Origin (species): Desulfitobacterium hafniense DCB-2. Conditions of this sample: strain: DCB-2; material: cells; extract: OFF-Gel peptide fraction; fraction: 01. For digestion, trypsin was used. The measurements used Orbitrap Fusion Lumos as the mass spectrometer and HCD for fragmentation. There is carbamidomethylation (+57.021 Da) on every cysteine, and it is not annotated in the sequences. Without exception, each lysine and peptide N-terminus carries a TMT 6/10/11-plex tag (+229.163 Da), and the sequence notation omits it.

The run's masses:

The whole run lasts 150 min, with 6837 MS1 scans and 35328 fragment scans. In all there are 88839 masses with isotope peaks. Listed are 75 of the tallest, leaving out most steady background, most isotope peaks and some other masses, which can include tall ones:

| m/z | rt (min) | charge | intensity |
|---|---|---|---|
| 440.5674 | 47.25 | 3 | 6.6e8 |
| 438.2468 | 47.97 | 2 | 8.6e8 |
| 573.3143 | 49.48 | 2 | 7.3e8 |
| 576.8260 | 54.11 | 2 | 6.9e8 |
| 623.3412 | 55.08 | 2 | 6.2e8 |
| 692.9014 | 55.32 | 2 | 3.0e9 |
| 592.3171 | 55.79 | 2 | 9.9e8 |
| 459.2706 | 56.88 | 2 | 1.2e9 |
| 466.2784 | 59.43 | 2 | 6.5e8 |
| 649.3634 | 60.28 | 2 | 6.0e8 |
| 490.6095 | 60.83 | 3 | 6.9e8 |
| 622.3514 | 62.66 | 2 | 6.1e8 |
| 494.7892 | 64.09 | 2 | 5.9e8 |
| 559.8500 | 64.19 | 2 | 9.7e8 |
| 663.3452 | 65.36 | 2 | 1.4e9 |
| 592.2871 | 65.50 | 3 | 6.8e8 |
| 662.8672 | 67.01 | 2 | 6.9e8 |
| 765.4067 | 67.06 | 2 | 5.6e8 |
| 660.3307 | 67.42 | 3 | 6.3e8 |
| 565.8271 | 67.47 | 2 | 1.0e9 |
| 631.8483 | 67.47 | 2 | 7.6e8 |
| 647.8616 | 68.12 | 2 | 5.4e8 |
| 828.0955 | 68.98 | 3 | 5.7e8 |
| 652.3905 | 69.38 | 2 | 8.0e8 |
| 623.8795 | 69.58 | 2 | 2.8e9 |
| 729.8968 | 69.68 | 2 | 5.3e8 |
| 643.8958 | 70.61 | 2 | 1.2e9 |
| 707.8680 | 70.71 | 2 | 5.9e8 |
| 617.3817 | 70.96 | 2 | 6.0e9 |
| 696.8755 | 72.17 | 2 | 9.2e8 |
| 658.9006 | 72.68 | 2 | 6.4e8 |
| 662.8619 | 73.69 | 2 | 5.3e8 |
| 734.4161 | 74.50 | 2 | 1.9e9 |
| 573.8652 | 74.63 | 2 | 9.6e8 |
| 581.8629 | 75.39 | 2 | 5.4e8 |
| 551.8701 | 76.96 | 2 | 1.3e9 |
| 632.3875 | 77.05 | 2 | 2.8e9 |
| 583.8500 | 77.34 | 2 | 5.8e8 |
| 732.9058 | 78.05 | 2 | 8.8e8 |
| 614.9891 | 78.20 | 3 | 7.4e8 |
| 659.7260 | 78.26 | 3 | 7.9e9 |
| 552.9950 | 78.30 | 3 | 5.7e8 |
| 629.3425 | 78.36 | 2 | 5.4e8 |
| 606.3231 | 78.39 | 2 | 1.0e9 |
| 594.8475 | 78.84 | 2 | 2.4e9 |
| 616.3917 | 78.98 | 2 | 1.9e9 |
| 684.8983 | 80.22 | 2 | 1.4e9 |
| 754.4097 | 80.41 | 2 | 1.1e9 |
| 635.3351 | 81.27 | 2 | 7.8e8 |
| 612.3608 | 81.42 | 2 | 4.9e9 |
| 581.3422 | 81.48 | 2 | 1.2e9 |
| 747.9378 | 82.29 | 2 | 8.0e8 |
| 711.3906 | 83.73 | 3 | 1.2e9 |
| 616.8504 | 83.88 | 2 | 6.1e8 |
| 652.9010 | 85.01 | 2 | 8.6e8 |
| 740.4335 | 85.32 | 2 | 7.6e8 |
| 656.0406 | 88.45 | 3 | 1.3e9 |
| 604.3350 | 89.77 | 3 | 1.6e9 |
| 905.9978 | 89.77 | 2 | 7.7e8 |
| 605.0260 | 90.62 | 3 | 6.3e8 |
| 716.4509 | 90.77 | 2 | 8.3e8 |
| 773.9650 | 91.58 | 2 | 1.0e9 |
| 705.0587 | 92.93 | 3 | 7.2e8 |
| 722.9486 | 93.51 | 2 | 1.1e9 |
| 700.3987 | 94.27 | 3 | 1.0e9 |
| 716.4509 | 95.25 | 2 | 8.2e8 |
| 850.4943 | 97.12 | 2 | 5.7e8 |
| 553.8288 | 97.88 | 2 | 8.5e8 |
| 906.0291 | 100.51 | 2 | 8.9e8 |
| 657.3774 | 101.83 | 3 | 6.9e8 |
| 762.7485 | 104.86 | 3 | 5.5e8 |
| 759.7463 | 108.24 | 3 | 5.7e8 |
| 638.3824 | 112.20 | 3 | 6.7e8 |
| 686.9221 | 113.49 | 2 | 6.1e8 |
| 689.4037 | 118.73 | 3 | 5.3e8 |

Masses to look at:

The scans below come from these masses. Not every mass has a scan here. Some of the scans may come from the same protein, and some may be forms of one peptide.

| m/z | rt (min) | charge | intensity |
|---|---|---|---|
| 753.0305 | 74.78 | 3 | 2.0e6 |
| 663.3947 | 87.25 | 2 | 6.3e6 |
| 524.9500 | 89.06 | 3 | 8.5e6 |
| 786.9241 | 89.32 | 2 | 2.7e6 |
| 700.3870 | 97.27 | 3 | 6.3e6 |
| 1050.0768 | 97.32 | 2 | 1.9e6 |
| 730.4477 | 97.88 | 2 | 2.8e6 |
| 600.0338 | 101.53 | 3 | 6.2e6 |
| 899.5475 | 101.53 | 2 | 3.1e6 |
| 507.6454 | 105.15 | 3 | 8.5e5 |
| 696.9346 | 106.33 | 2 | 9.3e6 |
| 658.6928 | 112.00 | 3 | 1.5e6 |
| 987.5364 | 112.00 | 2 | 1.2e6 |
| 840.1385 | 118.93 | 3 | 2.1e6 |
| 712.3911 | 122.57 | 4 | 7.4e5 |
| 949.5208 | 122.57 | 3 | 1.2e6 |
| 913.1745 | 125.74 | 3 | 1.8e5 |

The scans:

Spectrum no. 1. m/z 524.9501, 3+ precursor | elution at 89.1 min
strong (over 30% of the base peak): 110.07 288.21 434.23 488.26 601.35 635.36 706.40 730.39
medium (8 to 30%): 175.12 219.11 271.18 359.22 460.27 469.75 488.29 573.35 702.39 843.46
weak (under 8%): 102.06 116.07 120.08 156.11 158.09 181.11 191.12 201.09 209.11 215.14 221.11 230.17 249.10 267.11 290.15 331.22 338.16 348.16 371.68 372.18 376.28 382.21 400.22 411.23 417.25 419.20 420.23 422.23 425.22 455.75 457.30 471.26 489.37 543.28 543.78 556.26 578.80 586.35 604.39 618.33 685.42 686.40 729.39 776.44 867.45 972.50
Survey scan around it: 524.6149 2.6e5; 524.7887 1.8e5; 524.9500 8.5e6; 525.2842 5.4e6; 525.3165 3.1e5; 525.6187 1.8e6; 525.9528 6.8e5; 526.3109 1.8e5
Fragment matches:
  175.12 y1
  288.21 y2
  417.25 y3
  488.29 y4
  635.36 y5
  706.40 y6
  843.46 y7
  422.23 y7++
  972.50 y8
  359.22 b1
  488.26 b2
  601.35 b3
  730.39 b4
  867.45 b5
  434.23 b5++
  469.75 b6++
  543.28 b7++
  578.80 b8++
  158.09 y1-NH3
  271.18 y2-NH3
  400.22 y3-NH3
  471.26 y4-NH3
  618.33 y5-NH3
  425.22 b5-H2O++
  331.22 a1
  460.27 a2
  573.35 a3
  702.39 a4
  181.11 int(HA-CO)
  191.12 int(AF-CO)
  201.09 int(AE)
  209.11 int(HA)
  219.11 int(AF)
  249.10 int(EH-H2O)
  267.11 int(EH)
  290.15 int(AFA)
  348.16 int(FAE)
  372.18 int(ELE)
  419.20 int(AFAE)
  102.06 Imm-E
  110.07 Imm-H
  120.08 Imm-F
  230.17 intact tag
  543.78 b7++ 13C
Top hit: EELEHAFAELR
Certainty: confident
Other candidates: -

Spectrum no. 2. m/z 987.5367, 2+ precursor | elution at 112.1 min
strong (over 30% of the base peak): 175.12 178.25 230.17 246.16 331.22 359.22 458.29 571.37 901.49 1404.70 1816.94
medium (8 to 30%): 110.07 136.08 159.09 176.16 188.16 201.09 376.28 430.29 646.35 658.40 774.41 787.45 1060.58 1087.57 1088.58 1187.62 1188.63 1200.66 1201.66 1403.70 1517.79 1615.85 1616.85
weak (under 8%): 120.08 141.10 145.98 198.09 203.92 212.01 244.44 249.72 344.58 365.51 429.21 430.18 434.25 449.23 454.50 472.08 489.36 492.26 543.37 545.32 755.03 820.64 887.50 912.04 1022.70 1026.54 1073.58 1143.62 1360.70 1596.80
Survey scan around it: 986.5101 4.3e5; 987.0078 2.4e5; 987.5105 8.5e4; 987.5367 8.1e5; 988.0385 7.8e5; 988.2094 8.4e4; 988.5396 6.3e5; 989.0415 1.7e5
Fragment matches:
  175.12 y1
  246.16 y2
  646.35 y6
  774.41 y7
  887.50 y8
  1073.58 y9
  1187.62 y10
  1403.70 y12
  1615.85 y14
  359.22 b1
  458.29 b2
  571.37 b3
  658.40 b4
  787.45 b5
  901.49 b6
  1087.57 b7
  1200.66 b8
  429.21 y4-NH3
  331.22 a1
  430.29 a2
  543.37 a3
  201.09 int(AE)
  430.18 int(ENW)
  159.09 Imm-W
  230.17 intact tag
  1201.66 b8 13C
Top hit: EVISENWLQSIAEAR
Certainty: confident
Other candidates: -

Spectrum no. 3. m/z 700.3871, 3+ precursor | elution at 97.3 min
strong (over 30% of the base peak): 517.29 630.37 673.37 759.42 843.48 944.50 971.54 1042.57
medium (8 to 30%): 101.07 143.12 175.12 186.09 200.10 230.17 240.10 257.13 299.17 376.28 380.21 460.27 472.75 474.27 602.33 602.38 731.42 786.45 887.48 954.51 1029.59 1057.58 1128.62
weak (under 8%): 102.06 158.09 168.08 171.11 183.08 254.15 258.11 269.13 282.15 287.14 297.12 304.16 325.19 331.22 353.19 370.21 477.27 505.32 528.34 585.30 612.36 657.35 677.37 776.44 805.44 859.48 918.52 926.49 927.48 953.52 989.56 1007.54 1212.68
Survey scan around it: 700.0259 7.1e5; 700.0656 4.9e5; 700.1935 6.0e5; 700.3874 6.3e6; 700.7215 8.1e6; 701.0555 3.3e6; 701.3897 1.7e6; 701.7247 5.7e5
Fragment matches:
  175.12 y1
  304.16 y2
  474.27 y4
  602.33 y5
  673.37 y6
  786.45 y7
  843.48 y8
  971.54 y9
  1042.57 y10
  1212.68 y12
  331.22 b1
  460.27 b2
  517.29 b3
  630.37 b4
  759.42 b5
  887.48 b6
  944.50 b7
  1057.58 b8
  1128.62 b9
  158.09 y1-NH3
  287.14 y2-NH3
  585.30 y5-NH3
  953.52 y9-H2O
  954.51 y9-NH3
  477.27 y9-H2O++
  612.36 b4-H2O
  926.49 b7-H2O
  927.48 b7-NH3
  602.38 a4
  731.42 a5
  859.48 a6
  1029.59 a8
  143.12 int(GI-CO)
  171.11 int(GI)
  186.09 int(QG)
  200.10 int(AQ)
  240.10 int(EQ-H2O)
  257.13 int(AQG)
  258.11 int(EQ)
  299.17 int(QGL)
  370.21 int(QGLA)
  101.07 Imm-Q
  102.06 Imm-E
  230.17 intact tag
Top hit: TEGIEQGLAQGIAQGIER
Certainty: confident
Other candidates: -

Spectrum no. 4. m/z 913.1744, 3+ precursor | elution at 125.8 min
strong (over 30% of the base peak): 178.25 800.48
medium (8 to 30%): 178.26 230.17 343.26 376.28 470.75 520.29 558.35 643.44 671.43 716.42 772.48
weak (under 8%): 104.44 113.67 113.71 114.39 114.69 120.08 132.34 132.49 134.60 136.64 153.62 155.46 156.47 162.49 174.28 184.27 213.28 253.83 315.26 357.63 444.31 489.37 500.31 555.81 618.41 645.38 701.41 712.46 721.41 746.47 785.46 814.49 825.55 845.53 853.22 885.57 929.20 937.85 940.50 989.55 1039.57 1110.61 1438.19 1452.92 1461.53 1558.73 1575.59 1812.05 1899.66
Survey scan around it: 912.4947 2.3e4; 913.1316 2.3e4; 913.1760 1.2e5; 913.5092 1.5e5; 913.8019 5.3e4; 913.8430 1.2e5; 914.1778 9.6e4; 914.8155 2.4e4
Fragment matches:
  376.28 y1
  489.37 y2
  618.41 y3
  746.47 y4
  989.55 y6
  712.46 b5
  825.55 b6
  120.08 Imm-F
  230.17 intact tag
Top hit: AILNAIFSTSVCELDQQELK
Certainty: fairly confident
Other candidates: -

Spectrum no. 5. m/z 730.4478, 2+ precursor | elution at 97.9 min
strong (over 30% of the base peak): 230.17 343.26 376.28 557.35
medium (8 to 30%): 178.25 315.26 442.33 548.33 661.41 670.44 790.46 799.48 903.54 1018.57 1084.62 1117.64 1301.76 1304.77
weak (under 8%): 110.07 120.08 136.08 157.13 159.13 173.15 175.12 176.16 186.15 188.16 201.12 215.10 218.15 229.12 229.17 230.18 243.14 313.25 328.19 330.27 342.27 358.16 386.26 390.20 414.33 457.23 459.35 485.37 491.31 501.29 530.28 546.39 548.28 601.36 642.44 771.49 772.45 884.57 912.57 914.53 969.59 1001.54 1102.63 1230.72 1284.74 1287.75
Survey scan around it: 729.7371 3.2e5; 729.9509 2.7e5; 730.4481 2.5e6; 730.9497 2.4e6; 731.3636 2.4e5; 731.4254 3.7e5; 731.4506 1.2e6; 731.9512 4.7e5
Fragment matches:
  376.28 y1
  491.31 y2
  548.33 y3
  661.41 y4
  790.46 y5
  903.54 y6
  1018.57 y7
  1117.64 y8
  343.26 b1
  442.33 b2
  557.35 b3
  670.44 b4
  799.48 b5
  912.57 b6
  969.59 b7
  1084.62 b8
  772.45 y5-H2O
  1001.54 y7-NH3
  315.26 a1
  414.33 a2
  642.44 a4
  771.49 a5
  884.57 a6
  201.12 int(DI-CO)
  215.10 int(VD)
  229.12 int(DI)
  243.14 int(IE)
  328.19 int(VDI)
  358.16 int(DIE)
  457.23 int(VDIE)
  230.17 intact tag
Top hit: IVDIELGDK
Certainty: confident
Other candidates: -

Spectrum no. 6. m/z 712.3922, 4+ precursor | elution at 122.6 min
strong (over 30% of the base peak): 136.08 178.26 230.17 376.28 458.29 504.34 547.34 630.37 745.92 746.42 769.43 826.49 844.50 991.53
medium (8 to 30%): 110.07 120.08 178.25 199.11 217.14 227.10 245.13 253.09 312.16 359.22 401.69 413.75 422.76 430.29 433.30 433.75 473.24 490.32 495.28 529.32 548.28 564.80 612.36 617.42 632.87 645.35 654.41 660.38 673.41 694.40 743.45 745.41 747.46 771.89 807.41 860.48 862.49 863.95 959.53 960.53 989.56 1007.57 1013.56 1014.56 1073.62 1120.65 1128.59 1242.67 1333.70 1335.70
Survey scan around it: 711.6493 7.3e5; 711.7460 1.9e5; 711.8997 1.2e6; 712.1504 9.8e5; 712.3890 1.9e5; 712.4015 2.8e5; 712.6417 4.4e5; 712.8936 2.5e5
Fragment matches:
  376.28 y1
  490.32 y2
  547.34 y3
  747.46 y5
  862.49 y6
  991.53 y7
  1128.59 y8
  564.80 y8++
  771.89 y12++
  807.41 y13++
  863.95 y14++
  529.32 b3
  630.37 b4
  743.45 b5
  844.50 b6
  1007.57 b7
  1120.65 b8
  612.36 b4-H2O
  826.49 b6-H2O
  989.56 b7-H2O
  110.07 Imm-H
  136.08 Imm-Y
  230.17 intact tag
Top hit: GIETITYLIAGEIDHEDSLGNK
Certainty: confident
Other candidates: -

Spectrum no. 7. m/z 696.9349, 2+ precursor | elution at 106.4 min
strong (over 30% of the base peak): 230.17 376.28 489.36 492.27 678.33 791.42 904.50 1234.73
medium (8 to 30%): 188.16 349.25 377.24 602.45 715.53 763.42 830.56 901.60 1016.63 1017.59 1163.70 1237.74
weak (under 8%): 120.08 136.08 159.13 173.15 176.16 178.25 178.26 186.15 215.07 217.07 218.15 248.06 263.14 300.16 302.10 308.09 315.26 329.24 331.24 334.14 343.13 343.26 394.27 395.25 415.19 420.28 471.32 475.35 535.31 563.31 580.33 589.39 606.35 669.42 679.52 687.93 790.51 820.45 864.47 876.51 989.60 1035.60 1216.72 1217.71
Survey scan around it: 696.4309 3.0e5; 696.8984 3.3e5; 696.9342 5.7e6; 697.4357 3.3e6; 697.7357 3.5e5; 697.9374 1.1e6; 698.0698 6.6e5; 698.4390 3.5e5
Fragment matches:
  376.28 y1
  489.36 y2
  602.45 y3
  715.53 y4
  830.56 y5
  901.60 y6
  1016.63 y7
  377.24 b1
  492.27 b2
  563.31 b3
  678.33 b4
  791.42 b5
  904.50 b6
  1017.59 b7
  349.25 a1
  535.31 a3
  763.42 a5
  876.51 a6
  989.60 a7
  687.93 precursor-H2O++
  300.16 int(ADL)
  302.10 int(DAD)
  415.19 int(DADL)
  120.08 Imm-F
  230.17 intact tag
Top hit: FDADLILK
Certainty: confident
Other candidates: -

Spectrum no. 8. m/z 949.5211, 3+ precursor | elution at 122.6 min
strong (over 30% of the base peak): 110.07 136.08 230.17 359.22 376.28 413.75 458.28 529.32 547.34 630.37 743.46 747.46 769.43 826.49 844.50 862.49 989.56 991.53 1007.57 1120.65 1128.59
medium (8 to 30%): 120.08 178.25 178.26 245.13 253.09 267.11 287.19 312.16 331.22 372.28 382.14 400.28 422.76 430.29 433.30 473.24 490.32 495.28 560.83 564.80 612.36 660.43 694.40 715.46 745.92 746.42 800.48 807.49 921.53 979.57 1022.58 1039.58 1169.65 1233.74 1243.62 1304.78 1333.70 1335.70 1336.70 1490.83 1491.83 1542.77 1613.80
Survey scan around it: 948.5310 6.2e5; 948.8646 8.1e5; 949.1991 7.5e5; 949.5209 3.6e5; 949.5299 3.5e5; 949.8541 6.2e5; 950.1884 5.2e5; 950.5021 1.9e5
The same neutral mass as scan 6, in a different charge state and at about the same time. The peaks in common include scan 6's y1, y2, y3, y5, y6, y7, y8 and y8++.
Fragment matches:
  376.28 y1
  490.32 y2
  547.34 y3
  660.43 y4
  747.46 y5
  862.49 y6
  991.53 y7
  1128.59 y8
  564.80 y8++
  1243.62 y9
  1542.77 y12
  1613.80 y13
  287.19 b1
  400.28 b2
  529.32 b3
  630.37 b4
  743.46 b5
  844.50 b6
  1007.57 b7
  1120.65 b8
  1233.74 b9
  1304.78 b10
  612.36 b4-H2O
  826.49 b6-H2O
  989.56 b7-H2O
  372.28 a2
  715.46 a5
  979.57 a7
  253.09 int(DH)
  267.11 int(HE)
  382.14 int(DHE)
  110.07 Imm-H
  136.08 Imm-Y
  230.17 intact tag
Top hit: GIETITYLIAGEIDHEDSLGNK
Certainty: confident
Other candidates: -

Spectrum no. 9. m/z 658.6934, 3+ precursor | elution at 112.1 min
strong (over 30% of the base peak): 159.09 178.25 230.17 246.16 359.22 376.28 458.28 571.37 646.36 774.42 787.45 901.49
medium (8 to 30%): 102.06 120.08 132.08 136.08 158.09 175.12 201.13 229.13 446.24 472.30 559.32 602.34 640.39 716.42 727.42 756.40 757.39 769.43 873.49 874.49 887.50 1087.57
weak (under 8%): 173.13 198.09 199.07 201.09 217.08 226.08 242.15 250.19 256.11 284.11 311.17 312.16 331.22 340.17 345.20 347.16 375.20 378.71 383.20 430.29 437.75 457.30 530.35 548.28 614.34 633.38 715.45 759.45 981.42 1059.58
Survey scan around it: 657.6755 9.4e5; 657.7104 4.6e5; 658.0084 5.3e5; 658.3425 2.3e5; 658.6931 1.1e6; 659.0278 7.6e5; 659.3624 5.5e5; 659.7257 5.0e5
The same neutral mass as scan 2, at another charge and at about the same time. The peaks in common include scan 2's b5, b6, b7, y1, y2, y6, y7 and y8.
Fragment matches:
  175.12 y1
  246.16 y2
  375.20 y3
  446.24 y4
  559.32 y5
  646.36 y6
  774.42 y7
  887.50 y8
  359.22 b1
  458.28 b2
  571.37 b3
  787.45 b5
  901.49 b6
  1087.57 b7
  158.09 y1-NH3
  229.13 y2-NH3
  756.40 y7-H2O
  757.39 y7-NH3
  378.71 y7-H2O++
  640.39 b4-H2O
  769.43 b5-H2O
  331.22 a1
  430.29 a2
  759.45 a5
  873.49 a6
  1059.58 a7
  173.13 int(IS-CO)
  199.07 int(SE-H2O)
  201.09 int(AE)
  201.13 int(IS)
  217.08 int(SE)
  242.15 int(LQ)
  102.06 Imm-E
  159.09 Imm-W
  230.17 intact tag
Top hit: EVISENWLQSIAEAR
Certainty: confident
Other candidates: -

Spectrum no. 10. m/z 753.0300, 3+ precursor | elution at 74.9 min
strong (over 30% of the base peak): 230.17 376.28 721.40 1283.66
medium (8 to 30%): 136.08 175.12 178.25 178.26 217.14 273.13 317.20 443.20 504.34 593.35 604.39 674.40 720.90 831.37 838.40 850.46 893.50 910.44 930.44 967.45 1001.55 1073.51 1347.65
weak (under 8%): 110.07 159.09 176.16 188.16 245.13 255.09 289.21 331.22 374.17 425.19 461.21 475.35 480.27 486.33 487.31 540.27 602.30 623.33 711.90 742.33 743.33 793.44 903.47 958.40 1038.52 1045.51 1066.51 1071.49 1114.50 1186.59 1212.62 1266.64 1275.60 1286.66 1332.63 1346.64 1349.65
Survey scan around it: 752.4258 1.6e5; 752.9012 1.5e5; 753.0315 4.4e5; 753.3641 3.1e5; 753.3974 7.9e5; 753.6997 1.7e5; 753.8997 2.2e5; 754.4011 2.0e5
Fragment matches:
  175.12 y1
  540.27 y4
  742.33 y6
  958.40 y8
  1071.49 y9
  1347.65 y11
  331.22 b1
  623.33 b3
  910.44 b6
  1073.51 b7
  1186.59 b8
  1045.51 a7
  110.07 Imm-H
  136.08 Imm-Y
  230.17 intact tag
Top hit: TYEETGYLLTDSDNHNR
Certainty: fairly confident
Other candidates: -

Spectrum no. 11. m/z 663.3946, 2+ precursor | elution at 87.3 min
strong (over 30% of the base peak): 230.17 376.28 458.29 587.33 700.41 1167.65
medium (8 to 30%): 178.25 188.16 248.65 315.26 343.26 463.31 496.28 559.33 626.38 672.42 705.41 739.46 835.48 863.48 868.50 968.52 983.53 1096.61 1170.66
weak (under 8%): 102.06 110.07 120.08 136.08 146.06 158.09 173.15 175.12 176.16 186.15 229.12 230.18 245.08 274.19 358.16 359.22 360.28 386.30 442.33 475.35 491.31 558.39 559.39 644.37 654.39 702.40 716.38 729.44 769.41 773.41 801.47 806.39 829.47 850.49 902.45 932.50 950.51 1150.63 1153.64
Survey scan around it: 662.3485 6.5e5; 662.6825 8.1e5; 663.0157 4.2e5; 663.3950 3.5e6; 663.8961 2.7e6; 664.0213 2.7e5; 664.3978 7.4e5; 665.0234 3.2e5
Fragment matches:
  376.28 y1
  463.31 y2
  626.38 y3
  739.46 y4
  868.50 y5
  983.53 y6
  343.26 b1
  458.29 b2
  587.33 b3
  700.41 b4
  863.48 b5
  950.51 b6
  850.49 y5-H2O
  932.50 b6-H2O
  315.26 a1
  559.33 a3
  672.42 a4
  835.48 a5
  654.39 precursor-H2O++
  245.08 int(DE)
  358.16 int(DEL)
  102.06 Imm-E
  136.08 Imm-Y
  230.17 intact tag
Top hit: LDELYSK
Certainty: confident
Other candidates: -

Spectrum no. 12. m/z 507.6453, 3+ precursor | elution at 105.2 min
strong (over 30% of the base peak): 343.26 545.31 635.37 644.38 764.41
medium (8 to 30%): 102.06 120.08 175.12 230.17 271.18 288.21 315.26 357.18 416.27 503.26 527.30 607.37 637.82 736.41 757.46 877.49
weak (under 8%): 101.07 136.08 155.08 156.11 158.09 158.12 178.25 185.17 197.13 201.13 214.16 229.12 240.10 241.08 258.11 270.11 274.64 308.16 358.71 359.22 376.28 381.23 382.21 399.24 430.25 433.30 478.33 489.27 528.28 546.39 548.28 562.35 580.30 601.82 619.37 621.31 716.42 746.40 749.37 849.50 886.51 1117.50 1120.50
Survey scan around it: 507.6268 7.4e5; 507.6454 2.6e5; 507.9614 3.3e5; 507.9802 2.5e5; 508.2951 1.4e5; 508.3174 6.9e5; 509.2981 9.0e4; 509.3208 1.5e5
Fragment matches:
  376.28 y1
  546.39 y3
  359.22 b1
  621.31 b3
  749.37 b4
  101.07 Imm-Q
  102.06 Imm-E
  120.08 Imm-F
  230.17 intact tag
Top hit: EFDQLIGLK
Certainty: tentative
Other candidates: -

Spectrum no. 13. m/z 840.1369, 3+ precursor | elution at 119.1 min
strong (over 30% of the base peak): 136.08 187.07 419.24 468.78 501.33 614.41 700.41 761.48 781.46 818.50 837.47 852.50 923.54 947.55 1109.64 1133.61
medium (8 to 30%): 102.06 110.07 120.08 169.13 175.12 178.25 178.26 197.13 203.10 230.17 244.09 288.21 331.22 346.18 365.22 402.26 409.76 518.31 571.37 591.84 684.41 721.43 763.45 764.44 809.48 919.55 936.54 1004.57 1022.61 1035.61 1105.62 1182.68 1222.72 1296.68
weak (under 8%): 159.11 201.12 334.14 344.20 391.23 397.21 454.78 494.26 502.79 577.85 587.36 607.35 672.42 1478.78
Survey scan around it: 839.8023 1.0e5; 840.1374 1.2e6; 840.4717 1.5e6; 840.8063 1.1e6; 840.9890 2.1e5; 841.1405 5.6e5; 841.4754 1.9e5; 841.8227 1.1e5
Fragment matches:
  175.12 y1
  288.21 y2
  587.36 y5
  684.41 y6
  781.46 y7
  391.23 y7++
  852.50 y8
  923.54 y9
  1022.61 y10
  1109.64 y11
  1222.72 y12
  331.22 b1
  402.26 b2
  501.33 b3
  614.41 b4
  761.48 b5
  818.50 b6
  947.55 b7
  1004.57 b8
  1133.61 b9
  1296.68 b10
  763.45 y7-H2O
  764.44 y7-NH3
  1478.78 b12-H2O
  919.55 a7
  1105.62 a9
  187.07 int(GE)
  201.12 int(IS)
  244.09 int(GEG)
  334.14 int(FGE)
  365.22 int(PPGL)
  397.21 int(PGLE)
  494.26 int(PPGLE)
  607.35 int(PPGLEL)
  102.06 Imm-E
  120.08 Imm-F
  136.08 Imm-Y
  230.17 intact tag
Top hit: TAVLFGEGEYISVAAPPGLELR
Certainty: confident
Other candidates: -

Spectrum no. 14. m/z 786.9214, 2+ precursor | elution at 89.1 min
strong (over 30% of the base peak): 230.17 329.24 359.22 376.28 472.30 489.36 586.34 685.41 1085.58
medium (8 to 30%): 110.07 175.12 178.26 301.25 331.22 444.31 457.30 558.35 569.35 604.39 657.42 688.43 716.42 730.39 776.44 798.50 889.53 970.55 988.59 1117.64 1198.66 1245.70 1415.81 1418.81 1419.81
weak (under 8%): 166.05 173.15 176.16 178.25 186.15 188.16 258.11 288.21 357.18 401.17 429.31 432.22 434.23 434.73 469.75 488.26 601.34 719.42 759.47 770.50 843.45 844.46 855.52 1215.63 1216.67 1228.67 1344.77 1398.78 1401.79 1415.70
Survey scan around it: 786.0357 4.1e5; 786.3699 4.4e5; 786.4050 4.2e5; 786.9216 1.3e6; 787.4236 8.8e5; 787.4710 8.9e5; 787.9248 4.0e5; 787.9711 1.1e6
The same neutral mass as scan 1, at another charge and at about the same time. Shared peaks include that scan's b2, b3, b4, b5++, b6++, y1, y2 and y7.
Fragment matches:
  175.12 y1
  288.21 y2
  843.45 y7
  1085.58 y9
  359.22 b1
  488.26 b2
  601.34 b3
  730.39 b4
  434.23 b5++
  469.75 b6++
  331.22 a1
  110.07 Imm-H
  230.17 intact tag
Top hit: EELEHAFAELR
Certainty: confident
Other candidates: -

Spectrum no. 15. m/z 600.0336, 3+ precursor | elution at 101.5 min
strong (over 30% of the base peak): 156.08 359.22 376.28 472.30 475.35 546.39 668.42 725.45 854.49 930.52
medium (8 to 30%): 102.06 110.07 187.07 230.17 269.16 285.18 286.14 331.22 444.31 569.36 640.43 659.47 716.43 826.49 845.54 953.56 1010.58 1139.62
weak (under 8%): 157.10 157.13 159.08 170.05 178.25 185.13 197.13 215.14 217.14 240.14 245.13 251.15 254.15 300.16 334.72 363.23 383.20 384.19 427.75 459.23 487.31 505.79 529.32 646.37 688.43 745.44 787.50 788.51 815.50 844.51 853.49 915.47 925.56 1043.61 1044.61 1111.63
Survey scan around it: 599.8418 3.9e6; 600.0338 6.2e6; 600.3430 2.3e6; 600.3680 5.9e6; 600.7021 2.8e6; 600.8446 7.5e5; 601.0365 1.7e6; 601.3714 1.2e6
Fragment matches:
  376.28 y1
  475.35 y2
  546.39 y3
  659.47 y4
  788.51 y5
  845.54 y6
  359.22 b1
  472.30 b2
  569.36 b3
  668.42 b4
  725.45 b5
  854.49 b6
  953.56 b7
  1010.58 b8
  1139.62 b9
  331.22 a1
  444.31 a2
  640.43 a4
  826.49 a6
  925.56 a7
  1111.63 a9
  157.10 int(VG)
  157.13 int(LA-CO)
  159.08 int(GE-CO)
  185.13 int(LA)
  187.07 int(GE)
  197.13 int(PV)
  254.15 int(PVG)
  286.14 int(VGE)
  300.16 int(GEL)
  383.20 int(PVGE)
  102.06 Imm-E
  230.17 intact tag
Top hit: ELPVGEVGELAVK
Certainty: confident
Other candidates: -

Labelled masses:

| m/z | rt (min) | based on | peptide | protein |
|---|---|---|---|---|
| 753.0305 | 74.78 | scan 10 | TYEETGYLLTDSDNHNR | Uncharacterized protein (B8FV50) |
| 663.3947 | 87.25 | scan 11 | LDELYSK | Uncharacterized protein (B8FV50) |
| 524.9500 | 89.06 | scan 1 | EELEHAFAELR | Pirin domain protein (B8FT20) |
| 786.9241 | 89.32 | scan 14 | EELEHAFAELR | Pirin domain protein (B8FT20) |
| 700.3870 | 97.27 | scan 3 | TEGIEQGLAQGIAQGIER | Transposase (B8FXV5) |
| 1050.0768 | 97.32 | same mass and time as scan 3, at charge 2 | TEGIEQGLAQGIAQGIER | Transposase (B8FXV5) |
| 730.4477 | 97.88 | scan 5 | IVDIELGDK | AMP-dependent synthetase and ligase (B8FQW8) |
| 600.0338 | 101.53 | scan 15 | ELPVGEVGELAVK | AMP-dependent synthetase and ligase (B8FQW8) |
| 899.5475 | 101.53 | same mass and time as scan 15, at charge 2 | ELPVGEVGELAVK | AMP-dependent synthetase and ligase (B8FQW8) |
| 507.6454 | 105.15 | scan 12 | EFDQLIGLK (only a guess) | Trigger factor domain protein (B8FW02), if the peptide is right |
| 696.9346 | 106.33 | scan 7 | FDADLILK | AMP-dependent synthetase and ligase (B8FQW8) |
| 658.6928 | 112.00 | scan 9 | EVISENWLQSIAEAR | Trigger factor domain protein (B8FW02) |
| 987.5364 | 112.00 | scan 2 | EVISENWLQSIAEAR | Trigger factor domain protein (B8FW02) |
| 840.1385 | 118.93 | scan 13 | TAVLFGEGEYISVAAPPGLELR | Pirin domain protein (B8FT20) |
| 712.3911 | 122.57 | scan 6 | GIETITYLIAGEIDHEDSLGNK | Pirin domain protein (B8FT20) |
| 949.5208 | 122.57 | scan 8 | GIETITYLIAGEIDHEDSLGNK | Pirin domain protein (B8FT20) |
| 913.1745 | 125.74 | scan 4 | AILNAIFSTSVCELDQQELK | Trigger factor domain protein (B8FW02) |

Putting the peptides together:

- Scans 1, 6, 8, 13 and 14: 3 peptides of Pirin domain protein (Dhaf_4026, B8FT20). These scans cover residues 63-84, 214-235 and 260-270 of its 278 residues.
- Scans 2, 4 and 9: 2 peptides of Trigger factor domain protein (Dhaf_0724, B8FW02). These scans cover residues 161-175 and 178-197 of its 319 residues. Scan 12 may belong here too.
- Scans 5, 7 and 15: 3 peptides of AMP-dependent synthetase and ligase (Dhaf_3638, B8FQW8). These scans cover residues 263-270 and 367-388 of its 543 residues.
- Scans 10 and 11: 2 peptides of Uncharacterized protein (Dhaf_0630, B8FV50). These scans cover residues 97-113 and 274-280 of its 339 residues.